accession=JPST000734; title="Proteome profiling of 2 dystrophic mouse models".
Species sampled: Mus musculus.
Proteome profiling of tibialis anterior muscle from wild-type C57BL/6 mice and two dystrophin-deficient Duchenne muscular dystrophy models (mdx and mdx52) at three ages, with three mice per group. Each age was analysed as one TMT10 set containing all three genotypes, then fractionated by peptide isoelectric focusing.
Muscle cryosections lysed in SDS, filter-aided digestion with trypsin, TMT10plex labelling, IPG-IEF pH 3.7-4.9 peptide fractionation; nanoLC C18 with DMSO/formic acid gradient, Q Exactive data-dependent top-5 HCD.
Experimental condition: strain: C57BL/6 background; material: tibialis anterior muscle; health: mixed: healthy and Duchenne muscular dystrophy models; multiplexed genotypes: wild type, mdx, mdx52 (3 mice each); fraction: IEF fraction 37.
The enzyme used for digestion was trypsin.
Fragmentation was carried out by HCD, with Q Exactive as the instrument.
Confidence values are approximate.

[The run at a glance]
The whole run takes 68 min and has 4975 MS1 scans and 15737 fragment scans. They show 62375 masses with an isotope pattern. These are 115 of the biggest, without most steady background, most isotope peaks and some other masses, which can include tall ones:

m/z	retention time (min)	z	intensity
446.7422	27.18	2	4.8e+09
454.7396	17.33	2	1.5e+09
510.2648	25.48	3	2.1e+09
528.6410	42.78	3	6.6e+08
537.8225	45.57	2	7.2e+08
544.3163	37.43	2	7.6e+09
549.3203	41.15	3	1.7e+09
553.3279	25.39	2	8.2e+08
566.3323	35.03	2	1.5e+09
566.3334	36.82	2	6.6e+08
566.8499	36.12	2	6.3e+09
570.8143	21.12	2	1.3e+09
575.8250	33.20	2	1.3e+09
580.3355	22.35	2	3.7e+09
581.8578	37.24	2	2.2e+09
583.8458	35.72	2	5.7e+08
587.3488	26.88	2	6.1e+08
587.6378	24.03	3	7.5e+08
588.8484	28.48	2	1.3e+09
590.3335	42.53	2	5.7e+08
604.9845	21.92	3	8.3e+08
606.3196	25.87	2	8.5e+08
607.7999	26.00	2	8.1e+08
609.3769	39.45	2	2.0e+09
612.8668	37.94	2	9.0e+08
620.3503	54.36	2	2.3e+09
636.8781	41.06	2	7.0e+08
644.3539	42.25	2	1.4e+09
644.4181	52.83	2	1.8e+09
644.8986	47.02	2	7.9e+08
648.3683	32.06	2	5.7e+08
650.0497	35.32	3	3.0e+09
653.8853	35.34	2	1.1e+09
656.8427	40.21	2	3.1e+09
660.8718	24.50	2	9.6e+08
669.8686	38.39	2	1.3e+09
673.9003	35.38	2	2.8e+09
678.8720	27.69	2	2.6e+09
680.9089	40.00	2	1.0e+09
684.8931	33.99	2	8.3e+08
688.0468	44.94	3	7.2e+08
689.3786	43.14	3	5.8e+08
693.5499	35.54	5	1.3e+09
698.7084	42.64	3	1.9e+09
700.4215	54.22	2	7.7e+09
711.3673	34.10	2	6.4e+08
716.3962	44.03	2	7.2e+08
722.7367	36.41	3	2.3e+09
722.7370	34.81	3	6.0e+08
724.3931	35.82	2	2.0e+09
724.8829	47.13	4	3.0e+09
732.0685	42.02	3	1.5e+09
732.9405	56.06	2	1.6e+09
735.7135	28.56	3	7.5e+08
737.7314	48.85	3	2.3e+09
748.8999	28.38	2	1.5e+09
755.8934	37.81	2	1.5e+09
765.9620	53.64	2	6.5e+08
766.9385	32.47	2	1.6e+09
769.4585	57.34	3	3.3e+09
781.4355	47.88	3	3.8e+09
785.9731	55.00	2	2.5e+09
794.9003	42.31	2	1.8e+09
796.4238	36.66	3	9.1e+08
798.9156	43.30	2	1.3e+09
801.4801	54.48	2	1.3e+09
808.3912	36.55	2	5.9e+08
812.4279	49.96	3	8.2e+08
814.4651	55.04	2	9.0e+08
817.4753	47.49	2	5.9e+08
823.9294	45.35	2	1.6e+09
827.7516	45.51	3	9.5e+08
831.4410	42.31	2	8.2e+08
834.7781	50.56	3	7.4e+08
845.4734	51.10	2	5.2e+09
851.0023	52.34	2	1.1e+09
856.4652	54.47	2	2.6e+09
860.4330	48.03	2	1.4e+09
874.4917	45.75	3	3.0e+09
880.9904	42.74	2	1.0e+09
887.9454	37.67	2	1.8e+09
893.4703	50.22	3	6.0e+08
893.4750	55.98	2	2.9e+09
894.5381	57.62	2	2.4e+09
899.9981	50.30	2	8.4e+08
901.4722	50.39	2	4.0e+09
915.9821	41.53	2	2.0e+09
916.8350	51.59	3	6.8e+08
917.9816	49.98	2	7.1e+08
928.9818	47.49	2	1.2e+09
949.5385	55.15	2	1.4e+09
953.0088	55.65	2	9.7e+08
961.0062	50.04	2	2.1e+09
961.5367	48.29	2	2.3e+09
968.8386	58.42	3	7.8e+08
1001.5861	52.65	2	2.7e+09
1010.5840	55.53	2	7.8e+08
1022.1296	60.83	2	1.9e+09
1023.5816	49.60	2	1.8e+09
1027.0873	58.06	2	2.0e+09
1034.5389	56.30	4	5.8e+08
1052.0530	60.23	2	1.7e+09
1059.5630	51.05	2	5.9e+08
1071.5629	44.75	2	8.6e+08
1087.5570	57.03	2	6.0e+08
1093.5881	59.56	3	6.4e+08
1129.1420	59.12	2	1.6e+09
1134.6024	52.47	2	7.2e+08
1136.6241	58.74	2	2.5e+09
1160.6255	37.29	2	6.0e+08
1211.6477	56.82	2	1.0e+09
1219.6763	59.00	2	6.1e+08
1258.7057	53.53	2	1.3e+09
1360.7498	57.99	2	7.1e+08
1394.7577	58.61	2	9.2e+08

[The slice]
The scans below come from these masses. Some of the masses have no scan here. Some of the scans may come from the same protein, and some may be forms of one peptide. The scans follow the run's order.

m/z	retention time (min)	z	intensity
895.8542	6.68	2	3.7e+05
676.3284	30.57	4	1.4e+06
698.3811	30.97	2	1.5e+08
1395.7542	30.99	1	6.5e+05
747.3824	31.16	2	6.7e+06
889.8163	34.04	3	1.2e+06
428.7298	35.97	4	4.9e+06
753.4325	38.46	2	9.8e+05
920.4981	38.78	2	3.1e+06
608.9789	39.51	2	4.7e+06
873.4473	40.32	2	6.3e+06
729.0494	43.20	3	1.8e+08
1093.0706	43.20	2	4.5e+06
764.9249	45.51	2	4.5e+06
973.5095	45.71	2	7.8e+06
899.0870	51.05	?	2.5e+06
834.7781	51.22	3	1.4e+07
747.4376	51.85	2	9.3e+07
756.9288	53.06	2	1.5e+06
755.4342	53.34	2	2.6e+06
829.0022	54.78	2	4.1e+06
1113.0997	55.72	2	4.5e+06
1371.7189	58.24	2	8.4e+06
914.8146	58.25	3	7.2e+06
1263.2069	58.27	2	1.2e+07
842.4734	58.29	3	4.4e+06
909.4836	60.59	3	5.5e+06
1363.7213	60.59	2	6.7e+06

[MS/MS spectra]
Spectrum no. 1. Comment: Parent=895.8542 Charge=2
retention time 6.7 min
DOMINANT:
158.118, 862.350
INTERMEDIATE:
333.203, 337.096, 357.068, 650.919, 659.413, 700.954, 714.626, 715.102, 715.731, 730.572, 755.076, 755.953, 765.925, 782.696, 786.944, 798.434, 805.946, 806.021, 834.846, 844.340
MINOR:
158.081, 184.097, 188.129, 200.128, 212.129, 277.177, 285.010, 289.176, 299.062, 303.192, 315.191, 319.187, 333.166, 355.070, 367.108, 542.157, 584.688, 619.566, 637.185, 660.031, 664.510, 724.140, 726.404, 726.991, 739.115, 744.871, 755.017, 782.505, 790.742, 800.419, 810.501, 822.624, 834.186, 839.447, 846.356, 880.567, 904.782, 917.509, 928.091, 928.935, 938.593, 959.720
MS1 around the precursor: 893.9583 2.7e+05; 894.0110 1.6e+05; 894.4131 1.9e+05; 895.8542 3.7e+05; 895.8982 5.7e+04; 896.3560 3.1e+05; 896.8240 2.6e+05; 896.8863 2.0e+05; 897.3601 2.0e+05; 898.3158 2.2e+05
Candidate: no reliable match

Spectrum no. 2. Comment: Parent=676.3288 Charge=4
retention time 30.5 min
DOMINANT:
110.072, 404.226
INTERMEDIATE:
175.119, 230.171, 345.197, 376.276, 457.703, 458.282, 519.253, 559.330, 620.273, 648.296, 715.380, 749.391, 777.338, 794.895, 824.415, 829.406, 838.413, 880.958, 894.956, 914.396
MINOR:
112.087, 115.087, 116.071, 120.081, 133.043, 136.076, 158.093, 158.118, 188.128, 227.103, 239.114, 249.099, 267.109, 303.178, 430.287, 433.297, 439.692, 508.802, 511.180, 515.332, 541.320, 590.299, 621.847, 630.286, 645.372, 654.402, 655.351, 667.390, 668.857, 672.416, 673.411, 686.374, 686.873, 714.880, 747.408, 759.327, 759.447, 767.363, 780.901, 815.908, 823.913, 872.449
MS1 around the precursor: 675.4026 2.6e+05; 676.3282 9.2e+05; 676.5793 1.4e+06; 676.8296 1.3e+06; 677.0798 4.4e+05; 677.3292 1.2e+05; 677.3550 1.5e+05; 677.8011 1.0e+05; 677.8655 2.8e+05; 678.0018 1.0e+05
Candidate: (tmt)-DLTLSTRPEEGC(cam)SLHEEDTQR
Confidence in the match: 99%
Peak assignments:
mz,ion
110.072,imm. H
112.087,imm. R-NH3
133.043,imm. C(cam)
158.093,y1-NH3
175.119,y1
227.103,int PE
230.171,intact tag
239.114,int HE-CO
249.099,int HE-H2O
267.109,int HE
303.178,y2
345.197,b1
404.226,y3
430.287,a2
457.703,y7²⁺
458.282,b2
508.802,b7²⁺
511.180,int HEED
519.253,y4
541.320,b3-H2O
559.330,b3
621.847,b9²⁺
630.286,y5-H2O
648.296,y5
654.402,b4-H2O
672.416,b4
686.374,b10²⁺
686.873,b10²⁺+i
714.880,b11²⁺
715.380,b11²⁺+i
759.327,y6-H2O
759.447,b5
777.338,y6
794.895,b12²⁺
829.406,b13-H2O²⁺
838.413,b13²⁺
894.956,b14²⁺
914.396,y7

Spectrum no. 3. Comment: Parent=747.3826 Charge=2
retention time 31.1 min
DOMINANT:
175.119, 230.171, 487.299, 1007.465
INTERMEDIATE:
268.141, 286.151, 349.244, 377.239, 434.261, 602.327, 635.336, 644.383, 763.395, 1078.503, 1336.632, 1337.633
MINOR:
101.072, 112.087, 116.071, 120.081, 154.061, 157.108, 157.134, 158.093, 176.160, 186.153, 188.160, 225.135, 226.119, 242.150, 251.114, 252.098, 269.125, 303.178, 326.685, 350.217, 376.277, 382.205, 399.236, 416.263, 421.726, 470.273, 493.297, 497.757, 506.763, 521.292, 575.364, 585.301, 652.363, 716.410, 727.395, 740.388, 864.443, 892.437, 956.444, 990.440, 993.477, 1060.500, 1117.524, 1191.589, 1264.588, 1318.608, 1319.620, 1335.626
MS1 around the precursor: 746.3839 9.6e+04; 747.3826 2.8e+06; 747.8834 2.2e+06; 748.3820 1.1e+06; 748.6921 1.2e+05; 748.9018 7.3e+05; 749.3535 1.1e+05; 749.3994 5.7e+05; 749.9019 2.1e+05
Candidate: (tmt)-FGSNQEDALQR
Confidence in the match: 99%
Peak assignments:
mz,ion
101.072,imm. Q
112.087,imm. R-NH3
120.081,imm. F
157.108,y1-H2O
158.093,y1-NH3
175.119,y1
230.171,intact tag
242.150,int LQ
286.151,y2-NH3
303.178,y2
349.244,a1
377.239,b1
399.236,y3-NH3
416.263,y3
434.261,b2
470.273,y4-NH3
487.299,y4
493.297,a3
521.292,b3
585.301,y5-NH3
602.327,y5
635.336,b4
763.395,b5
864.443,a6
892.437,b6
956.444,y8-NH3
990.440,b7-NH3
1007.465,b7
1060.500,y9
1078.503,b8
1117.524,y10
1191.589,b9

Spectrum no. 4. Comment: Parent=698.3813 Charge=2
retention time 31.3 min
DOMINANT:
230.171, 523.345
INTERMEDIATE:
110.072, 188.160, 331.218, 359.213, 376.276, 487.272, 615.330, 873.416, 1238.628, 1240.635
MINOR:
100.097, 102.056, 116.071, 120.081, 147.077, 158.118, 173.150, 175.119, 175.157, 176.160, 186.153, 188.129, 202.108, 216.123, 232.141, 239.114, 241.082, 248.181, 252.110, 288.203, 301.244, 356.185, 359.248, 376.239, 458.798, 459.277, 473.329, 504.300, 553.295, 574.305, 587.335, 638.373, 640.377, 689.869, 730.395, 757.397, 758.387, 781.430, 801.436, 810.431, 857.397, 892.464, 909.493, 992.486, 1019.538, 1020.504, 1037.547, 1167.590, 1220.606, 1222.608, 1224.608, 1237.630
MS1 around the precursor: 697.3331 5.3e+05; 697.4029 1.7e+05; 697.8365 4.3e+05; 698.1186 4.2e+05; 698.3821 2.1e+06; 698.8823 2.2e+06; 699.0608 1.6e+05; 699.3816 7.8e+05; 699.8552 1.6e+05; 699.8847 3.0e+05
Candidate: (tmt)-EQQE(me)DFK(tmt)
Confidence in the match: 90%
Peak assignments:
mz,ion
102.056,imm. E
120.081,imm. F
230.171,intact tag
331.218,a1
359.213,b1
359.248,y1-NH3
376.276,y1
459.277,a2
487.272,b2
523.345,y2
587.335,a3
615.330,b3
638.373,y3
689.869,prec-NH3²⁺
730.395,a4
758.387,b4
781.430,y4
873.416,b5
892.464,y5-NH3
909.493,y5
1019.538,y6-H2O
1037.547,y6

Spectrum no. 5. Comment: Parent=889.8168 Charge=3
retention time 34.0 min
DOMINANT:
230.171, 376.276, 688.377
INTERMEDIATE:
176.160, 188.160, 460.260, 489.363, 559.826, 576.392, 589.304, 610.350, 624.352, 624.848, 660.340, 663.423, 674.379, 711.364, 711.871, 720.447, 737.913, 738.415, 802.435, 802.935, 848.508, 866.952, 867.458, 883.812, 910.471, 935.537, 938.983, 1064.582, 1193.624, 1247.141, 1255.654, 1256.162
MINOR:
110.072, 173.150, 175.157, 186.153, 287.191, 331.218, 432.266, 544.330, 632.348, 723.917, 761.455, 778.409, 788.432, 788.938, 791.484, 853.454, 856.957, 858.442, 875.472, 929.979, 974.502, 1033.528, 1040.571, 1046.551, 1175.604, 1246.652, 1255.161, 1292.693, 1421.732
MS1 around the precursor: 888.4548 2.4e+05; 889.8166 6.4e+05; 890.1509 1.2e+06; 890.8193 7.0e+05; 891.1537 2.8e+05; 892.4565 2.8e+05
Candidate: (tmt)-TEEATK(tmt)EQVEESGAGSSLK(tmt)
Confidence in the match: 99%
Peak assignments:
mz,ion
230.171,intact tag
331.218,b1
376.276,y1
432.266,a2
460.260,b2
489.363,y2
559.826,b6²⁺
576.392,y3
589.304,b3
624.352,b7²⁺
624.848,b7²⁺+i
632.348,a4
660.340,b4
663.423,y4
688.377,b8²⁺
720.447,y5
737.913,b9²⁺
738.415,b9²⁺+i
791.484,y6
802.435,b10²⁺
848.508,y7
858.442,b11-NH3²⁺
866.952,b11²⁺
867.458,b11²⁺+i
883.812,prec-H2O³⁺
910.471,b12²⁺
929.979,b13-H2O²⁺
935.537,y8
938.983,b13²⁺
974.502,b14²⁺
1064.582,y9
1175.604,y10-H2O
1193.624,y10
1292.693,y11

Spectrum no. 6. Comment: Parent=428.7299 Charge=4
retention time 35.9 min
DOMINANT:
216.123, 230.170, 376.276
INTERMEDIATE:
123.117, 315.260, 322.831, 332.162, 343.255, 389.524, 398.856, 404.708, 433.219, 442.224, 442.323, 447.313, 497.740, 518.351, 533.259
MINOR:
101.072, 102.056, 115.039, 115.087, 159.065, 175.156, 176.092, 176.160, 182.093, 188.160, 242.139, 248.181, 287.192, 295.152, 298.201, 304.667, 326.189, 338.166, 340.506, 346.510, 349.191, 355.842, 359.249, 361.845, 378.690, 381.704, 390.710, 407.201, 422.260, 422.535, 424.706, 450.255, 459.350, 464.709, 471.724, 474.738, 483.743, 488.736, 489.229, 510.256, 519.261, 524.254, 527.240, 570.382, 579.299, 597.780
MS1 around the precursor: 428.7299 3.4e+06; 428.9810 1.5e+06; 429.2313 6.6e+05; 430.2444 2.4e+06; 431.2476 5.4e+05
Candidate: no peptide assigned

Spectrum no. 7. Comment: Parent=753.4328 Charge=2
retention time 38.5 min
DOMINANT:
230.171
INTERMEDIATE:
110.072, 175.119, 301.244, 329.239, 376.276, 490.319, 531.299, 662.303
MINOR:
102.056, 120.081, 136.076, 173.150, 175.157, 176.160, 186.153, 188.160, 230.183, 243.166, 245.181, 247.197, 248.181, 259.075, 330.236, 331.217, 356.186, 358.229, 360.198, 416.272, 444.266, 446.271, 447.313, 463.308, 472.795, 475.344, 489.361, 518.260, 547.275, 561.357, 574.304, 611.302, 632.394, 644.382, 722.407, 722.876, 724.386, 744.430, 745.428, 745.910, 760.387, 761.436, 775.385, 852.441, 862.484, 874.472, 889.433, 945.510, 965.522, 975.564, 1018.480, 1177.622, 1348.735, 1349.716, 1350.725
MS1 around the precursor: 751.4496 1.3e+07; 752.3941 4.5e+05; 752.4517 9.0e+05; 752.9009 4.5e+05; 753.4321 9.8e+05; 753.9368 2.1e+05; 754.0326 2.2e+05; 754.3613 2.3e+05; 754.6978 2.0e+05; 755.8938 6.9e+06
Candidate: (tmt)-VSDLTQ(deam)AANK(tmt)
Confidence in the match: 99%
Peak assignments:
mz,ion
230.171,intact tag
301.244,a1
329.239,b1
376.276,y1
416.272,b2
490.319,y2
531.299,b3
561.357,y3
632.394,y4
644.382,b4
744.430,prec-H2O²⁺
745.428,b5
761.436,y5
862.484,y6
874.472,b6
945.510,b7
975.564,y7
1177.622,y9

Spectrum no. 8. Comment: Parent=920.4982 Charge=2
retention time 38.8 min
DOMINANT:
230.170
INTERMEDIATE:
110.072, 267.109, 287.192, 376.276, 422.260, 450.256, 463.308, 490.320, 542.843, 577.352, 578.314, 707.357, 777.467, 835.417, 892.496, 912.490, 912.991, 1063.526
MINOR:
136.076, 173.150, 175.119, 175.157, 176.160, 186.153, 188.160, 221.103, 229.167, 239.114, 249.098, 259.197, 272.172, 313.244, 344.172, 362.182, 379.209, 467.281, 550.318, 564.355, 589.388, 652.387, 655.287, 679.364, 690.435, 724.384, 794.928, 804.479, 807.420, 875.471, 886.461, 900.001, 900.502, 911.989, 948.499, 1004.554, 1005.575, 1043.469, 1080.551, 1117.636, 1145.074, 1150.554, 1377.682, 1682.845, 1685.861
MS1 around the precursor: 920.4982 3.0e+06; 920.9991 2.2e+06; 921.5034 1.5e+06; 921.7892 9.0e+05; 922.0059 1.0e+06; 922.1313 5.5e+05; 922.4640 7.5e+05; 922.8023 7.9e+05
Candidate: (tmt)-GYQEQIDSLNSK(tmt)
Confidence in the match: 99%
Peak assignments:
mz,ion
136.076,imm. Y
230.170,intact tag
259.197,a1
287.192,b1
376.276,y1
422.260,a2
450.256,b2
463.308,y2
550.318,a3
577.352,y3
578.314,b3
679.364,a4
690.435,y4
707.357,b4
777.467,y5
807.420,a5
835.417,b5
875.471,y6-NH3
892.496,y6
911.989,prec-NH3²⁺
912.490,prec-NH3²⁺+i
912.991,prec-NH3²⁺+2i
948.499,b6
1005.575,y7
1063.526,b7
1150.554,b8
1377.682,b10

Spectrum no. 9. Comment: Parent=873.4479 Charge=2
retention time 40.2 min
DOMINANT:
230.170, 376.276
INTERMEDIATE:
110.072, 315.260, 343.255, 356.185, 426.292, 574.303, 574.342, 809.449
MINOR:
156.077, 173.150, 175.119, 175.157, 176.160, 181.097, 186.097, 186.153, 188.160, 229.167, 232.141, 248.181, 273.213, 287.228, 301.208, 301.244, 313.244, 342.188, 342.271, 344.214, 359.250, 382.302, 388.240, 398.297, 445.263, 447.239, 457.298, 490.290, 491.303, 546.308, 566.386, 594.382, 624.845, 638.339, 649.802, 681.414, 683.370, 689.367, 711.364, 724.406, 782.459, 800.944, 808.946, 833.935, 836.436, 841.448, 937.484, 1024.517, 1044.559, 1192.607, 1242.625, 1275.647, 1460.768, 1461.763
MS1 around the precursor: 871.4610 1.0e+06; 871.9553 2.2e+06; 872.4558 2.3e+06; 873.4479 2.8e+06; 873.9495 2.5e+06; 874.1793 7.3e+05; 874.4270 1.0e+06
Candidate: (tmt)-IM(ox)PASTFDM(ox)DK(tmt)
Confidence in the match: 95%
Peak assignments:
mz,ion
230.170,intact tag
315.260,a1
343.255,b1
359.250,y1-NH3
376.276,y1
426.292,b2-CH4SO
490.290,b2
491.303,y2
574.342,y3-CH4SO
594.382,b4-CH4SO
638.339,y3
681.414,b5-CH4SO
689.367,y4-CH4SO
782.459,b6-CH4SO
836.436,y5-CH4SO
841.448,prec-CH4SO²⁺
937.484,y6-CH4SO
1024.517,y7-CH4SO
1044.559,b8-CH4SO
1192.607,y9-CH4SO

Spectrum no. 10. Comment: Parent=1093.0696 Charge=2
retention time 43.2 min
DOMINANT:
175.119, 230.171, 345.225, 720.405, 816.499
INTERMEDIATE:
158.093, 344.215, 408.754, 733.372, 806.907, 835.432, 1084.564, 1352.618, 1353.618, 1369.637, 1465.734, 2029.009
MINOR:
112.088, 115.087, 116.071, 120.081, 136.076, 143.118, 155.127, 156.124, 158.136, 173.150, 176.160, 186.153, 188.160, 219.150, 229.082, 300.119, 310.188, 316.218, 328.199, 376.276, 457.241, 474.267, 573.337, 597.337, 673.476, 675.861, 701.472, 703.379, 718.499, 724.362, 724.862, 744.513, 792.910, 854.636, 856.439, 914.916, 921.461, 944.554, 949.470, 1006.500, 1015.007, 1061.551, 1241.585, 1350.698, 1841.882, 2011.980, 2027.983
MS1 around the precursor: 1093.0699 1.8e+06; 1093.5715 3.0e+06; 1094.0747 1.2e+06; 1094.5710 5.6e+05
Candidate: (tmt)-NK(tmt)DQGGYEDFVEGLR
Confidence in the match: 99%
Peak assignments:
mz,ion
112.088,imm. R-NH3
120.081,imm. F
136.076,imm. Y
158.093,y1-NH3
175.119,y1
230.171,intact tag
316.218,a1
328.199,y3-NH3
344.215,b1
345.225,y3
457.241,y4-NH3
474.267,y4
573.337,y5
673.476,a2
675.861,b8²⁺
701.472,b2
703.379,y6-NH3
720.405,y6
724.362,b9-H2O²⁺
724.862,b9-NH3²⁺
733.372,b9²⁺
806.907,b10²⁺
816.499,b3
835.432,y7
856.439,b11²⁺
921.461,y14²⁺
944.554,b4
949.470,b13²⁺
1084.564,prec-NH3²⁺
1241.585,y11
1350.698,b8
1352.618,y12-NH3
1353.618,y12-NH3+i
1369.637,y12
1465.734,b9

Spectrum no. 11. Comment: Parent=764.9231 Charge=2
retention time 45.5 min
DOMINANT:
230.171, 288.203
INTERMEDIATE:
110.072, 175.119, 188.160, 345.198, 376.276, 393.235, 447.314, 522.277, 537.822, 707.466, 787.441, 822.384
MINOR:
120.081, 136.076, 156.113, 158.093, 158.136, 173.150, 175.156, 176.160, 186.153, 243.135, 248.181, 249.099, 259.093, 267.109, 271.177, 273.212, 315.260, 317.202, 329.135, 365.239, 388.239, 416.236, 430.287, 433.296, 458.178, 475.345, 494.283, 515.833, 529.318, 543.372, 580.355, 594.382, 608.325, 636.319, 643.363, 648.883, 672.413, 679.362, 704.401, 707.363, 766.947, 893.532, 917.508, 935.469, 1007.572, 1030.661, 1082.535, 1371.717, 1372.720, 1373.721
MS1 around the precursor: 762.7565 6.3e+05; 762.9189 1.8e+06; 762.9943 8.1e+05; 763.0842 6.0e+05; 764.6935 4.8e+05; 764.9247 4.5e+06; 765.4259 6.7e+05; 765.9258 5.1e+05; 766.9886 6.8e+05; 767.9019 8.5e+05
Candidate: (tmt)-YENADLFAK(tmt)
Confidence in the match: 99%
Peak assignments:
mz,ion
120.081,imm. F
136.076,imm. Y
230.171,intact tag
365.239,a1
376.276,y1
393.235,b1
430.287,y2-NH3
447.314,y2
494.283,a2
522.277,b2
594.382,y3
608.325,a3
636.319,b3
679.362,a4
707.363,b4
707.466,y4
822.384,b5
893.532,y6
935.469,b6
1007.572,y7
1082.535,b7

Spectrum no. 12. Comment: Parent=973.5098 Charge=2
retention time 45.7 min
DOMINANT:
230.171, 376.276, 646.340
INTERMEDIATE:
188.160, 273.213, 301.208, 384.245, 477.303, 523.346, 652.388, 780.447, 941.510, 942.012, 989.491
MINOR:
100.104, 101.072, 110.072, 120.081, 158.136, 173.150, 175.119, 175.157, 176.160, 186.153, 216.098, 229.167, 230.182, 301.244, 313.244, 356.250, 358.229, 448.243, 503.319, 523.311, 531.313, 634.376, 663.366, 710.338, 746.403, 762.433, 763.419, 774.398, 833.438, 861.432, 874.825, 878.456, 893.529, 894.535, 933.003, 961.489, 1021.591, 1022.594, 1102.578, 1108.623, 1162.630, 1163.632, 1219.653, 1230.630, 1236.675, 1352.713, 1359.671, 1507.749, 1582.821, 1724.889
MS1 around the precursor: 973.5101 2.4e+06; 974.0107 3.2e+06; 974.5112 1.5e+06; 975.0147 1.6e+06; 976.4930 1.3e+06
Candidate: (tmt)-SMFDQSQIQEFK(tmt)
Confidence in the match: 99%
Peak assignments:
mz,ion
101.072,imm. Q
120.081,imm. F
230.171,intact tag
376.276,y1
448.243,b2
523.346,y2
634.376,y3-H2O
652.388,y3
710.338,b4
762.433,y4-H2O
763.419,y4-NH3
780.447,y4
893.529,y5
894.535,y5+i
1021.591,y6
1022.594,y6+i
1108.623,y7
1219.653,y8-NH3
1236.675,y8

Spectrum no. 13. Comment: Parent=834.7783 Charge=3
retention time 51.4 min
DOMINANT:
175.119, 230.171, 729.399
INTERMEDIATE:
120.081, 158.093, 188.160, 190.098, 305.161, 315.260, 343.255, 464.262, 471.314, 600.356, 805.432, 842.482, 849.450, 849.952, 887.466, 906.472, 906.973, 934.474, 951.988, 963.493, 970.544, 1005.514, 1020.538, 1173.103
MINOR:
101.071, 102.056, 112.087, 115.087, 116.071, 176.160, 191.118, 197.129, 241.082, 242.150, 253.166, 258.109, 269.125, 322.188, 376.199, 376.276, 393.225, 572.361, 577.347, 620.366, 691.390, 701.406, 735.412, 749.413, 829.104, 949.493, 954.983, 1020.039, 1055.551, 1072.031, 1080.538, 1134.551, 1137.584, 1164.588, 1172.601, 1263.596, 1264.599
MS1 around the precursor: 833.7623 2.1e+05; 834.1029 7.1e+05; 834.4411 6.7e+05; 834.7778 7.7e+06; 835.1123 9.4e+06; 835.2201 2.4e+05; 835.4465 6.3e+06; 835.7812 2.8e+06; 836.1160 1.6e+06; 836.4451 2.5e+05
Candidate: (tmt)-LQEEIQLREEAENNLAAFR
Confidence in the match: 99%
Peak assignments:
mz,ion
101.071,imm. Q
102.056,imm. E
112.087,imm. R-NH3
120.081,imm. F
158.093,y1-NH3
175.119,y1
230.171,intact tag
242.150,int IQ
258.109,int QE
305.161,y2-NH3
315.260,a1
322.188,y2
343.255,b1
376.199,y3-NH3
393.225,y3
464.262,y4
471.314,b2
572.361,a3
577.347,y5
600.356,b3
620.366,b8²⁺
691.390,y6
701.406,a4
729.399,b4
749.413,b10²⁺
805.432,y7
829.104,prec-NH3³⁺
842.482,b5
849.450,b12²⁺
849.952,b12²⁺+i
887.466,y15²⁺
906.472,b13²⁺
906.973,b13²⁺+i
934.474,y8
951.988,y16²⁺
954.983,b14-NH3²⁺
963.493,b14²⁺
970.544,b6
1005.514,y9
1020.039,b15²⁺
1020.538,b15²⁺+i
1055.551,b16²⁺
1072.031,y18-NH3²⁺
1080.538,y18²⁺
1134.551,y10
1263.596,y11
1264.599,y11+i

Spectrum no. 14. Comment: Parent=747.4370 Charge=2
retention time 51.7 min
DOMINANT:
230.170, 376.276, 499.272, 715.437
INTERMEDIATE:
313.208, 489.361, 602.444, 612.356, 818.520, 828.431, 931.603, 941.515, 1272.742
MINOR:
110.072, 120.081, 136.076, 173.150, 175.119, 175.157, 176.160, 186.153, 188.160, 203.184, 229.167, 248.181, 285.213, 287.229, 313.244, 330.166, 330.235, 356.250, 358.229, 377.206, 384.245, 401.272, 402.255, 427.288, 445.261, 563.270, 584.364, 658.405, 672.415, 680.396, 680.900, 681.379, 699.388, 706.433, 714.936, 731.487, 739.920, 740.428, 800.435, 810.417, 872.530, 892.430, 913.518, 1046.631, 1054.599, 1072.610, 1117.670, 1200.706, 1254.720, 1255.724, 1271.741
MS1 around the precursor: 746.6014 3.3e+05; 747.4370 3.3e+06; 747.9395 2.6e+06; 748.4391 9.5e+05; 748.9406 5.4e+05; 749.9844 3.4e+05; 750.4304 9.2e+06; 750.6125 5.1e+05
Candidate: (tmt)-M(ox)ADLSELLK(tmt)
Confidence in the match: 99%
Peak assignments:
mz,ion
230.170,intact tag
330.166,int LSE
376.276,y1
377.206,b1
384.245,b2-CH4SO
489.361,y2
499.272,b3-CH4SO
563.270,b3
602.444,y3
612.356,b4-CH4SO
699.388,b5-CH4SO
715.437,prec-CH4SO²⁺
731.487,y4
818.520,y5
828.431,b6-CH4SO
892.430,b6
931.603,y6
941.515,b7-CH4SO
1046.631,y7
1054.599,b8-CH4SO
1117.670,y8

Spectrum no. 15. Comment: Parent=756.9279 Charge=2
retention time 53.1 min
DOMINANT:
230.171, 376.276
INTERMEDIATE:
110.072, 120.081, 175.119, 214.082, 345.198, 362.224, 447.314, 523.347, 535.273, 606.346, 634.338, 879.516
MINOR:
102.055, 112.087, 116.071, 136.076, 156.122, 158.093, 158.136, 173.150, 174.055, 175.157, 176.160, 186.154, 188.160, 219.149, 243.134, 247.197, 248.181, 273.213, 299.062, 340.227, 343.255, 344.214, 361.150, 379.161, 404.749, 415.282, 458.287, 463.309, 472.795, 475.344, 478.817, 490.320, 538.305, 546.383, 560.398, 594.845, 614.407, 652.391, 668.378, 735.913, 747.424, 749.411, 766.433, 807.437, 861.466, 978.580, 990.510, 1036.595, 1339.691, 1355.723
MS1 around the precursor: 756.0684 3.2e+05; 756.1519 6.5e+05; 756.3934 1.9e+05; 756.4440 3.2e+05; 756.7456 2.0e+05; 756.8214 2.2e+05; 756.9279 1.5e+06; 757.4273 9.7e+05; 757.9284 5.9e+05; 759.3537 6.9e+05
Candidate: (tmt)-DW(kyn)VLNEFK(tmt)
Confidence in the match: 90%
Peak assignments:
mz,ion
102.055,imm. E
120.081,imm. F
230.171,intact tag
345.198,b1
376.276,y1
523.347,y2
535.273,b2
606.346,a3
634.338,b3
652.391,y3
747.424,b4
749.411,y4-NH3
766.433,y4
861.466,b5
879.516,y5
978.580,y6
990.510,b6

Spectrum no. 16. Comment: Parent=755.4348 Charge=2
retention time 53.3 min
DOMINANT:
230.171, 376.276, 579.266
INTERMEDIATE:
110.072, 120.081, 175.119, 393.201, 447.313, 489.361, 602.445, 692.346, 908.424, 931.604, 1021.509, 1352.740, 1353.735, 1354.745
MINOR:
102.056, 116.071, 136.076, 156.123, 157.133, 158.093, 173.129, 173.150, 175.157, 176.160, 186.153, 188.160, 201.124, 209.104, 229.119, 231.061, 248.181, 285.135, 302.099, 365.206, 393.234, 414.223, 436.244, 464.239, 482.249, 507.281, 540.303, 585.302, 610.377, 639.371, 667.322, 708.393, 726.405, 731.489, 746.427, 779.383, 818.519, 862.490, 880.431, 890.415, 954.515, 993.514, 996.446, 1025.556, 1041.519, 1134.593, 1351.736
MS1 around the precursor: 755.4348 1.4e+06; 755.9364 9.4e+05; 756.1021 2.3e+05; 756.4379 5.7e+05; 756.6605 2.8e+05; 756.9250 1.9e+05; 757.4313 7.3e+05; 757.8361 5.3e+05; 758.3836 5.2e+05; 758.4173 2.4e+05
Relative to scan 14, this peptide measures about 16.00 Da heavier. Recurring here: that scan's y1, y2, y3, y4, y5 and y6. Shifted by that mass: that scan's b1 to 393.201, b3 to 579.266, b6 to 908.424.
Candidate: (tmt)-M(diox)ADLSELLK(tmt)
Confidence in the match: 90%
Peak assignments:
mz,ion
102.056,imm. E
173.129,int LS-CO
201.124,int LS
229.119,int DL
230.171,intact tag
365.206,a1
376.276,y1
393.201,b1
436.244,a2
464.239,b2
489.361,y2
579.266,b3
602.445,y3
692.346,b4
731.489,y4
746.427,prec-H2O²⁺
779.383,b5
818.519,y5
880.431,a6
890.415,b6-H2O
908.424,b6
931.604,y6
993.514,a7
1021.509,b7
1134.593,b8

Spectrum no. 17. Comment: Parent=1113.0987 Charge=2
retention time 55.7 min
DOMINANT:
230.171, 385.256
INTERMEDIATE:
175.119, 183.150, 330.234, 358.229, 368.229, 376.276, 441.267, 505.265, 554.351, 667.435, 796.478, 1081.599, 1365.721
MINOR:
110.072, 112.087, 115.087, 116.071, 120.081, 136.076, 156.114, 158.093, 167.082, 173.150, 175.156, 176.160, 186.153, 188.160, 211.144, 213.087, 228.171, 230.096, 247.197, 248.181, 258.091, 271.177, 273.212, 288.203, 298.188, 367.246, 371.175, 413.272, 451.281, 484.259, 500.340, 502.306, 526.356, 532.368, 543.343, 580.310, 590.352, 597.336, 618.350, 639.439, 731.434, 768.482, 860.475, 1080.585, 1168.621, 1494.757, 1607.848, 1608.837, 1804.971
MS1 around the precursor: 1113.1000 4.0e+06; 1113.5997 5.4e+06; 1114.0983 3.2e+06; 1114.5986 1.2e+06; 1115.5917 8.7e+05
Candidate: (tmt)-QM(ox)IIEPTSPC(cam)LLPDPLR
Confidence in the match: 99%
Peak assignments:
mz,ion
112.087,imm. R-NH3
158.093,y1-NH3
175.119,y1
183.150,int LP-CO
211.144,int LP
213.087,int PD
230.096,int PC(cam)-CO
230.171,intact tag
258.091,int PC(cam)
271.177,y2-NH3
288.203,y2
330.234,a1
358.229,b1
367.246,y3-H2O
368.229,y3-NH3
371.175,int PC(cam)L
385.256,y3
441.267,b2-CH4SO
484.259,int PC(cam)LL
505.265,b2
554.351,b3-CH4SO
580.310,y5-NH3
590.352,a3
597.336,y5
618.350,b3
667.435,b4-CH4SO
731.434,b4
796.478,b5-CH4SO
860.475,b5
1080.585,y9
1365.721,y12
1494.757,y13
1607.848,y14

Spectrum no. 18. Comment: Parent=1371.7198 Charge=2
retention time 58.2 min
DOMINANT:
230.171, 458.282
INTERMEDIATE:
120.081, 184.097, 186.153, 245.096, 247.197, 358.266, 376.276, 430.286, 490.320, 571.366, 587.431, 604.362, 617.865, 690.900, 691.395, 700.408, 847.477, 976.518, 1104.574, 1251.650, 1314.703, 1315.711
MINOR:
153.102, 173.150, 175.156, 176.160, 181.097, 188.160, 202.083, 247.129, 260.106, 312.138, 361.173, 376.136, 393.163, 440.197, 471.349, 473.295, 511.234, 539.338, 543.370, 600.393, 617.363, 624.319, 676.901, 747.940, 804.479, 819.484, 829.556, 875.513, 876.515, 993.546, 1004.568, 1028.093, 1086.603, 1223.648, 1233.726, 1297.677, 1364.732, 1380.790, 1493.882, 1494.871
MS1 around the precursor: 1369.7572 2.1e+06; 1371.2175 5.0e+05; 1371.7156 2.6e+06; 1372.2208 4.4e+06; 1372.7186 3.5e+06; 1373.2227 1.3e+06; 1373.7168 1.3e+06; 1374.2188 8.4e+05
Candidate: (tmt)-K(succ)IEFEQFLPM(ox)MQAISNNK(tmt)
Confidence in the match: 50%
Other contenders: (tmt)-K(succ)IEFEQFLPMM(ox)QAISNNK(tmt) (confidence 35%); something unlisted (confidence 15%)
Peak assignments, assuming the first:
mz,ion
120.081,imm. F
202.083,int SN
230.171,intact tag
245.096,int PM(ox)
260.106,int MQ
358.266,y1-H2O
376.136,int PM(ox)M
376.276,y1
430.286,a1
458.282,b1
473.295,y2-NH3
490.320,y2
543.370,a2
571.366,b2
604.362,y3
691.395,y4
700.408,b3
804.479,y5
819.484,a4
847.477,b4
875.513,y6
876.515,y6+i
976.518,b5
1104.574,b6
1223.648,a7
1251.650,b7
1314.703,y10-CH4SO
1315.711,y10-CH4SO+i
1364.732,b8

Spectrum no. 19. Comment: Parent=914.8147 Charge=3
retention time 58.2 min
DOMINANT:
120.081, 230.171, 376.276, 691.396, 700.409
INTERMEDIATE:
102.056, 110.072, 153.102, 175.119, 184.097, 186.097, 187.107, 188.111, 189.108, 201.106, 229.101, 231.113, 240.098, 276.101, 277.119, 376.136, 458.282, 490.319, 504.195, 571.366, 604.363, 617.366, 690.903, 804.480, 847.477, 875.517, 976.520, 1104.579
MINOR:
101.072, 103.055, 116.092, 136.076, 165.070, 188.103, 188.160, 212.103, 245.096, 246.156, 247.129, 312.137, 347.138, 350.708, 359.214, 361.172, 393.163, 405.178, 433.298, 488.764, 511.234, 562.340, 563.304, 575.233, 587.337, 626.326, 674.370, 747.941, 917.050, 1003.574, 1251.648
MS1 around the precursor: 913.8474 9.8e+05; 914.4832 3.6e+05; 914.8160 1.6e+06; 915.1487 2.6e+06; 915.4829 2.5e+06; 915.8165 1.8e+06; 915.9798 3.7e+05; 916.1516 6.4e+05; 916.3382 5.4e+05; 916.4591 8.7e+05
Candidate: (tmt)-K(succ)IEFEQFLPMM(ox)QAISNNK(tmt)
Confidence in the match: 50%
Other contenders: (tmt)-K(succ)IEFEQFLPM(ox)MQAISNNK(tmt) (confidence 35%); something unlisted (confidence 15%)
Peak assignments, assuming the first:
mz,ion
101.072,imm. Q
102.056,imm. E
120.081,imm. F
201.106,int PM-CO
229.101,int PM
230.171,intact tag
276.101,int M(ox)Q
277.119,int EF
347.138,int M(ox)QA
350.708,b3²⁺
376.136,int PMM(ox)
376.276,y1
405.178,int FEQ
458.282,b1
488.764,b5²⁺
490.319,y2
504.195,int PMM(ox)Q
571.366,b2
575.233,int PMM(ox)QA
587.337,y3-NH3
604.363,y3
626.326,b7²⁺
674.370,y4-NH3
691.396,y4
700.409,b3
804.480,y5
847.477,b4
875.517,y6
976.520,b5
1003.574,y7
1104.579,b6
1251.648,b7

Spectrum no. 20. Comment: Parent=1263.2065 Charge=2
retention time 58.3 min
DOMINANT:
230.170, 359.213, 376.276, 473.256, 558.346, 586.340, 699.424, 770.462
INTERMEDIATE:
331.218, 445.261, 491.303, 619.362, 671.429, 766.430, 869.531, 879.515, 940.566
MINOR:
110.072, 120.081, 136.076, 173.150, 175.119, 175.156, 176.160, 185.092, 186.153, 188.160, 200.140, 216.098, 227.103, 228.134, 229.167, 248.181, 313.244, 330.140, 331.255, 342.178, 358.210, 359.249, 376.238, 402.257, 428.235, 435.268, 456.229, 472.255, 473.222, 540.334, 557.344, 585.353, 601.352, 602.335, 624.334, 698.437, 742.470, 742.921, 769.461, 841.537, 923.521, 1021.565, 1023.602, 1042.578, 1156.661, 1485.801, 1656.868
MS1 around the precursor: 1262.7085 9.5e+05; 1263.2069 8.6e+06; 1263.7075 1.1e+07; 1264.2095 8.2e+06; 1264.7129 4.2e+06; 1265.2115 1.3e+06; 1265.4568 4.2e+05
Candidate: (tmt)-ENIIAVATTNNLYIFQDK(tmt)
Confidence in the match: 99%
Peak assignments:
mz,ion
120.081,imm. F
136.076,imm. Y
200.140,int NI-CO
216.098,int TN
228.134,int NI
230.170,intact tag
330.140,int TNN
331.218,a1
342.178,int NNL
359.213,b1
359.249,y1-NH3
376.276,y1
445.261,a2
456.229,b2-NH3
473.256,b2
491.303,y2
558.346,a3
586.340,b3
601.352,y3-H2O
602.335,y3-NH3
619.362,y3
671.429,a4
699.424,b4
742.470,a5
766.430,y4
770.462,b5
841.537,a6
869.531,b6
879.515,y5
940.566,b7
1023.602,b8-H2O
1042.578,y6
1656.868,y12

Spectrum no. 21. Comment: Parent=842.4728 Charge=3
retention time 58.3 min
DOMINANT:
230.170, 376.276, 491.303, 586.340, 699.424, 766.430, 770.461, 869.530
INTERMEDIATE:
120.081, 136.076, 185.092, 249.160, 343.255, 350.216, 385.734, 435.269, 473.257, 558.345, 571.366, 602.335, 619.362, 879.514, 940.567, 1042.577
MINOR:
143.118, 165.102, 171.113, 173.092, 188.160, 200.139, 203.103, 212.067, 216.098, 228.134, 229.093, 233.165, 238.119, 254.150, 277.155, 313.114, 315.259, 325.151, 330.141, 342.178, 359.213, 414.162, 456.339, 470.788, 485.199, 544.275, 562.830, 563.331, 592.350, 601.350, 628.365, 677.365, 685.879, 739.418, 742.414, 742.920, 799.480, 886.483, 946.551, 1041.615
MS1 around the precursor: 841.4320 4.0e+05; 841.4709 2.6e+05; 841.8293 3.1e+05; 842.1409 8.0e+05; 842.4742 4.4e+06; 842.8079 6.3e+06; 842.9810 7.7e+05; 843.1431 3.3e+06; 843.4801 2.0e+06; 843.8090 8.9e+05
The same neutral mass as scan 20, at another charge and at about the same time. The peaks in common include that scan's b6, b7, y1, y2, y3, y4, y5 and y6.
Candidate: (tmt)-ENIIAVATTNNLYIFQDK(tmt)
Confidence in the match: 99%
Peak assignments:
mz,ion
120.081,imm. F
136.076,imm. Y
143.118,int AV-CO
171.113,int AV
173.092,int AT
185.092,int TT-H2O
200.139,int NI-CO
203.103,int TT
216.098,int TN
228.134,int NI
229.093,int NN
230.170,intact tag
249.160,int LY-CO
277.155,int LY
330.141,int TNN
342.178,int NNL
359.213,b1
376.276,y1
473.257,b2
491.303,y2
558.345,a3
586.340,b3
601.350,y3-H2O
602.335,y3-NH3
619.362,y3
699.424,b4
766.430,y4
770.461,b5
869.530,b6
879.514,y5
940.567,b7
1041.615,b8
1042.577,y6

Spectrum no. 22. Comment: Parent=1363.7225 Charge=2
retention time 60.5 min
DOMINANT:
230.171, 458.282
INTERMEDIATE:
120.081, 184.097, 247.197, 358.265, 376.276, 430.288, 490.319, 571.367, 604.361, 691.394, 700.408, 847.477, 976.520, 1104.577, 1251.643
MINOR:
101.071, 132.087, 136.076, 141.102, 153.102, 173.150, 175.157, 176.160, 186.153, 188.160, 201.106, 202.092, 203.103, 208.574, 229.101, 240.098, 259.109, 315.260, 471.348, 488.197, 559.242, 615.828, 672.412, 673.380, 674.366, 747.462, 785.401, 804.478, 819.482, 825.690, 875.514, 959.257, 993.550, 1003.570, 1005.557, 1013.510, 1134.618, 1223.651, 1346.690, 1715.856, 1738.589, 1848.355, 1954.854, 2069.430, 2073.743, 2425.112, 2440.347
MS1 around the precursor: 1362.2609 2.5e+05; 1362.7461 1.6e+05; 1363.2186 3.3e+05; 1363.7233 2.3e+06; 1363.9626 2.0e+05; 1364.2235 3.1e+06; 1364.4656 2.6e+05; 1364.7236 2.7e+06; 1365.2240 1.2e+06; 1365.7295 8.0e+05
Candidate: (tmt)-K(succ)IEFEQFLPMMQAISNNK(tmt)
Confidence in the match: 90%
Peak assignments:
mz,ion
101.071,imm. Q
120.081,imm. F
201.106,int PM-CO
229.101,int PM
230.171,intact tag
358.265,y1-H2O
376.276,y1
430.288,a1
458.282,b1
488.197,int PMMQ
490.319,y2
571.367,b2
604.361,y3
672.412,a3
673.380,y4-H2O
674.366,y4-NH3
691.394,y4
700.408,b3
804.478,y5
819.482,a4
847.477,b4
875.514,y6
976.520,b5
1003.570,y7
1104.577,b6
1134.618,y8
1223.651,a7
1251.643,b7

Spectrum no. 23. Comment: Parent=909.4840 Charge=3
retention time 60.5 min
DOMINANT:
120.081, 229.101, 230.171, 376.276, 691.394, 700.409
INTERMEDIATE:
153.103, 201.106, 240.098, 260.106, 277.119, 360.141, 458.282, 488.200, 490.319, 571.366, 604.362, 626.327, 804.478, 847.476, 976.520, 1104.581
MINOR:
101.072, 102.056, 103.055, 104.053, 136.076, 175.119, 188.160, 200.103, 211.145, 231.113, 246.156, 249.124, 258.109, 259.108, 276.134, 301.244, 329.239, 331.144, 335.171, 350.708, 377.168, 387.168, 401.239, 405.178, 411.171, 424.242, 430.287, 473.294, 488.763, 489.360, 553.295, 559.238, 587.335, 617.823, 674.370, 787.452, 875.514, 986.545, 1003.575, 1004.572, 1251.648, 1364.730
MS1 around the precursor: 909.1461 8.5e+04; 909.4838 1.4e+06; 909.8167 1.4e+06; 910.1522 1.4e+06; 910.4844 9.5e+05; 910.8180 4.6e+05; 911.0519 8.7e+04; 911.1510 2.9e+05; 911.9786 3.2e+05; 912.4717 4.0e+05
The same neutral mass as scan 22, at another charge and at about the same time. Shared peaks include that scan's b7, y1, y2, y3, y4, y5, y6 and y7.
Candidate: (tmt)-K(succ)IEFEQFLPMMQAISNNK(tmt)
Confidence in the match: 90%
Peak assignments:
mz,ion
101.072,imm. Q
102.056,imm. E
104.053,imm. M
120.081,imm. F
200.103,int QA
201.106,int PM-CO
211.145,int LP
229.101,int PM
230.171,intact tag
240.098,int EQ-H2O
249.124,int EF-CO
258.109,int EQ
259.108,int EF-H2O
260.106,int MQ
276.134,int QF
277.119,int EF
331.144,int MQA
350.708,b3²⁺
360.141,int PMM
376.276,y1
387.168,int FEQ-H2O
405.178,int FEQ
424.242,b4²⁺
430.287,a1
458.282,b1
473.294,y2-NH3
488.200,int PMMQ
488.763,b5²⁺
490.319,y2
559.238,int PMMQA
571.366,b2
587.335,y3-NH3
604.362,y3
626.327,b7²⁺
674.370,y4-NH3
691.394,y4
700.409,b3
787.452,y5-NH3
804.478,y5
847.476,b4
875.514,y6
976.520,b5
986.545,y7-NH3
1003.575,y7
1004.572,y7+i
1104.581,b6
1251.648,b7
1364.730,b8

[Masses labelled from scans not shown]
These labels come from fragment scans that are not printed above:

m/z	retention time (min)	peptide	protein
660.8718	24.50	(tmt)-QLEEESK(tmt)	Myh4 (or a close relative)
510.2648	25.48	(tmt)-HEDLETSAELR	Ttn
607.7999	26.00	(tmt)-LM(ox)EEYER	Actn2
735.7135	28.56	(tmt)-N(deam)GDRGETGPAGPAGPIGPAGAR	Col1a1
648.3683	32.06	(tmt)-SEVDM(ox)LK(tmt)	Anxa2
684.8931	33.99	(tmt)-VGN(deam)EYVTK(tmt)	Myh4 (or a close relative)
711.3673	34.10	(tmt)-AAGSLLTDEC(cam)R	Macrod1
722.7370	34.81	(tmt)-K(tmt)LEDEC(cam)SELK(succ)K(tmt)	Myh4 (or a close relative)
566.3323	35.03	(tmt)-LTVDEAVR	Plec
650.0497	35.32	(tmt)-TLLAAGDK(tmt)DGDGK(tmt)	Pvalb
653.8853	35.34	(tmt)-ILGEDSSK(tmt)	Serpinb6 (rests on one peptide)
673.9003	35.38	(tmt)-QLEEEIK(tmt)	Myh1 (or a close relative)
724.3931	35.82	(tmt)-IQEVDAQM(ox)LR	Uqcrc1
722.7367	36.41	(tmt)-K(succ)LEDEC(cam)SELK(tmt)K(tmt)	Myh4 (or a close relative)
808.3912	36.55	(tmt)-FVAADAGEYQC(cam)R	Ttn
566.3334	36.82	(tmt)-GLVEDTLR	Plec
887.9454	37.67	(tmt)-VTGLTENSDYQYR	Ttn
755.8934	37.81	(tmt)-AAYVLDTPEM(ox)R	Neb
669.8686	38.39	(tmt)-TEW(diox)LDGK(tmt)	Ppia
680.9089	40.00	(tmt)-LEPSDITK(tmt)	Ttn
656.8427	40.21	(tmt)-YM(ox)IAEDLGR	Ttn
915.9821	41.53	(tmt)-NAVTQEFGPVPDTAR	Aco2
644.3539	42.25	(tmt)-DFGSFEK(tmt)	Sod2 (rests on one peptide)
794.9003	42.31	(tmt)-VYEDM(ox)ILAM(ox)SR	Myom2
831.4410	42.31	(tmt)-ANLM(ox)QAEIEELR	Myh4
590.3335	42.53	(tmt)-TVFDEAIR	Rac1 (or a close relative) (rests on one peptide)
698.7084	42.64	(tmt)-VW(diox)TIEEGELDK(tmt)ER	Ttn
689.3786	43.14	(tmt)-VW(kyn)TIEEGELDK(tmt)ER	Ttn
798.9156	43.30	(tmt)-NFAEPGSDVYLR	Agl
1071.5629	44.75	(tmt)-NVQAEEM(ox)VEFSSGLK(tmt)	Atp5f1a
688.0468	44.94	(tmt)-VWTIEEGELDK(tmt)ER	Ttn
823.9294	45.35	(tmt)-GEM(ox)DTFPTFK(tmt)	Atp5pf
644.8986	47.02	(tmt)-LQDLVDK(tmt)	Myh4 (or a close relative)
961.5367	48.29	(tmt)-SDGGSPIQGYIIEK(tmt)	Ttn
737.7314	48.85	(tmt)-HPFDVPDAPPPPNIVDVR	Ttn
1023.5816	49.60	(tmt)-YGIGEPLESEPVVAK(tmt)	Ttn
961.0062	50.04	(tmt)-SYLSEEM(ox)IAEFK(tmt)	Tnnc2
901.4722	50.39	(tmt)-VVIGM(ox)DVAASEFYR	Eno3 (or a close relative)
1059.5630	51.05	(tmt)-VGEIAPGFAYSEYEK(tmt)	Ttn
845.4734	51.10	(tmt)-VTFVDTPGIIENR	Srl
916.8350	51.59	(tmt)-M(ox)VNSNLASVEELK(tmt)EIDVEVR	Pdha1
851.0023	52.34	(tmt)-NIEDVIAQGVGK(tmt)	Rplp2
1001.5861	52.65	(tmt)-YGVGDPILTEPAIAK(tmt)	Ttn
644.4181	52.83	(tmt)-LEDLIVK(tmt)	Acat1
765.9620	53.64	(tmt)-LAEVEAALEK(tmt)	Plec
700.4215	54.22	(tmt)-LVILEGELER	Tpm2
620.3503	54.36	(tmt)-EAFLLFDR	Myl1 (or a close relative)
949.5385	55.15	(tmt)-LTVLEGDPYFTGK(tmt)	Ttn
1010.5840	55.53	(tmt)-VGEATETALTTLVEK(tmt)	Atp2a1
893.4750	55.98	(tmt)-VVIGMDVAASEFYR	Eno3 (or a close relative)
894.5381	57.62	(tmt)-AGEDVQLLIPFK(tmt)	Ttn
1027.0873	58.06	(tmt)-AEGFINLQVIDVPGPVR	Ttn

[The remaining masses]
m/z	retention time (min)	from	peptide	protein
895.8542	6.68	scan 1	unlabelled	-
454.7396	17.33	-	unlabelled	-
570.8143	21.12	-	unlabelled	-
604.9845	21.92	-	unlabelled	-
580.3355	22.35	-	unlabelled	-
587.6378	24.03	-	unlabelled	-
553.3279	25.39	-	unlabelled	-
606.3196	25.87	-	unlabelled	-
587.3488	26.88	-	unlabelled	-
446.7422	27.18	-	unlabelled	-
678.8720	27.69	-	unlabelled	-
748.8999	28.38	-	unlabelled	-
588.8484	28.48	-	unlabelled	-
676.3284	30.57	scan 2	(tmt)-DLTLSTRPEEGC(cam)SLHEEDTQR	Tcap
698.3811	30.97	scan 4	(tmt)-EQQE(me)DFK(tmt)	Myl1
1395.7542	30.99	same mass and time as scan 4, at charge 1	(tmt)-EQQE(me)DFK(tmt)	Myl1
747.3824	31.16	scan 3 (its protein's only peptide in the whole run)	(tmt)-FGSNQEDALQR	Rrp12 (rests on one peptide)
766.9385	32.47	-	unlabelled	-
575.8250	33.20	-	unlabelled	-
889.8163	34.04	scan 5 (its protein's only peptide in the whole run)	(tmt)-TEEATK(tmt)EQVEESGAGSSLK(tmt)	Golgb1 (rests on one peptide)
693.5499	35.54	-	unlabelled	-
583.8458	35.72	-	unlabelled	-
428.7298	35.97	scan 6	unlabelled	-
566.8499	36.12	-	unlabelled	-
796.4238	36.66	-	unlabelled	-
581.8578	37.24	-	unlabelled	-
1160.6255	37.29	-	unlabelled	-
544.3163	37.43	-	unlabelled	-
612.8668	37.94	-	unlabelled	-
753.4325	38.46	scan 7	(tmt)-VSDLTQ(deam)AANK(tmt)	Des
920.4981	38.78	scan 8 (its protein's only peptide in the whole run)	(tmt)-GYQEQIDSLNSK(tmt)	Syne1 (rests on one peptide)
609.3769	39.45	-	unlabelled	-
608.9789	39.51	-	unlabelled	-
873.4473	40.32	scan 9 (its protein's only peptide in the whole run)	(tmt)-IM(ox)PASTFDM(ox)DK(tmt)	Carnmt1 (rests on one peptide)
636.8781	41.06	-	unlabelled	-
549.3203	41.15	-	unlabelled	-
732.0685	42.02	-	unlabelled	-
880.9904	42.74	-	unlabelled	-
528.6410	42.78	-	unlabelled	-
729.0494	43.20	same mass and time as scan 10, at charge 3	(tmt)-NK(tmt)DQGGYEDFVEGLR	Myl1
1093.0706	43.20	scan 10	(tmt)-NK(tmt)DQGGYEDFVEGLR	Myl1
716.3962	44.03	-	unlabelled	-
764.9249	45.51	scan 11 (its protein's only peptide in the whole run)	(tmt)-YENADLFAK(tmt)	Diaph2 (rests on one peptide)
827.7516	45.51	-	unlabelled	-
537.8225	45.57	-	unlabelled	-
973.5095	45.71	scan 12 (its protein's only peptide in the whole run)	(tmt)-SMFDQSQIQEFK(tmt)	Myl10 (rests on one peptide)
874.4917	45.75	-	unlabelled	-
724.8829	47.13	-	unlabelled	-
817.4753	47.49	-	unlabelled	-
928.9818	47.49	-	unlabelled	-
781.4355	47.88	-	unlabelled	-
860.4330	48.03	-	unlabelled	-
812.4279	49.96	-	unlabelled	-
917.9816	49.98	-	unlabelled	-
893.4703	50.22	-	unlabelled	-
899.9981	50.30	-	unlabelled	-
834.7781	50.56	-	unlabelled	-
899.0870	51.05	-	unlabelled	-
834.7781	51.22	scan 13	(tmt)-LQEEIQLREEAENNLAAFR	Des
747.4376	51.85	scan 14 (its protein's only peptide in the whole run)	(tmt)-M(ox)ADLSELLK(tmt)	Hmox2 (rests on one peptide)
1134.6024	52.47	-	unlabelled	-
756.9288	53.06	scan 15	(tmt)-DW(kyn)VLNEFK(tmt)	Ddx5
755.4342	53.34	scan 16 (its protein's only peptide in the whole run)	(tmt)-M(diox)ADLSELLK(tmt)	Hmox2 (rests on one peptide)
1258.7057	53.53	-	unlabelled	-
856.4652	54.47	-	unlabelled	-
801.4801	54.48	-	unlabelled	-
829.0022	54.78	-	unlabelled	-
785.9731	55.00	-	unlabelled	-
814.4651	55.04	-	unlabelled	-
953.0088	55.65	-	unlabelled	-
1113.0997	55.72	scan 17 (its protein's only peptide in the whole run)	(tmt)-QM(ox)IIEPTSPC(cam)LLPDPLR	Timm50 (rests on one peptide)
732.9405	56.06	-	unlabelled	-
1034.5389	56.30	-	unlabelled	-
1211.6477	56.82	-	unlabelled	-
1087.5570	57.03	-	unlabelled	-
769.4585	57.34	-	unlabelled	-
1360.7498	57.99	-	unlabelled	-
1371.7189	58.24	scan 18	(tmt)-K(succ)IEFEQFLPM(ox)MQAISNNK(tmt) (site uncertain)	Myl1
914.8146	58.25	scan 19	(tmt)-K(succ)IEFEQFLPMM(ox)QAISNNK(tmt) (site uncertain)	Myl1
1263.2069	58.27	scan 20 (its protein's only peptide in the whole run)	(tmt)-ENIIAVATTNNLYIFQDK(tmt)	Ppp2r2a (rests on one peptide)
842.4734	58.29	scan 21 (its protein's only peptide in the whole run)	(tmt)-ENIIAVATTNNLYIFQDK(tmt)	Ppp2r2a (rests on one peptide)
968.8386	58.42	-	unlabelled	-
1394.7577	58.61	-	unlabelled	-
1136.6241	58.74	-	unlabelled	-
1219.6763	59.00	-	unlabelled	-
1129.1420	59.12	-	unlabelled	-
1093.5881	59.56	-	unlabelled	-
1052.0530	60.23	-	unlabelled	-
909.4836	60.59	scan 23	(tmt)-K(succ)IEFEQFLPMMQAISNNK(tmt)	Myl1
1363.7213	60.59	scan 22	(tmt)-K(succ)IEFEQFLPMMQAISNNK(tmt)	Myl1
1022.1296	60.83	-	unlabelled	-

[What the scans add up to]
- Scans 4, 10, 18, 19, 22 and 23: 3 peptides of Myosin light chain 1/3, skeletal muscle isoform (Myl1, P05977). These scans cover residues 44-50 and 101-131 of its 188 residues.
- Scans 7 and 13: 2 peptides of Desmin (Des, P31001). These scans cover residues 193-211 and 299-308 of its 469 residues.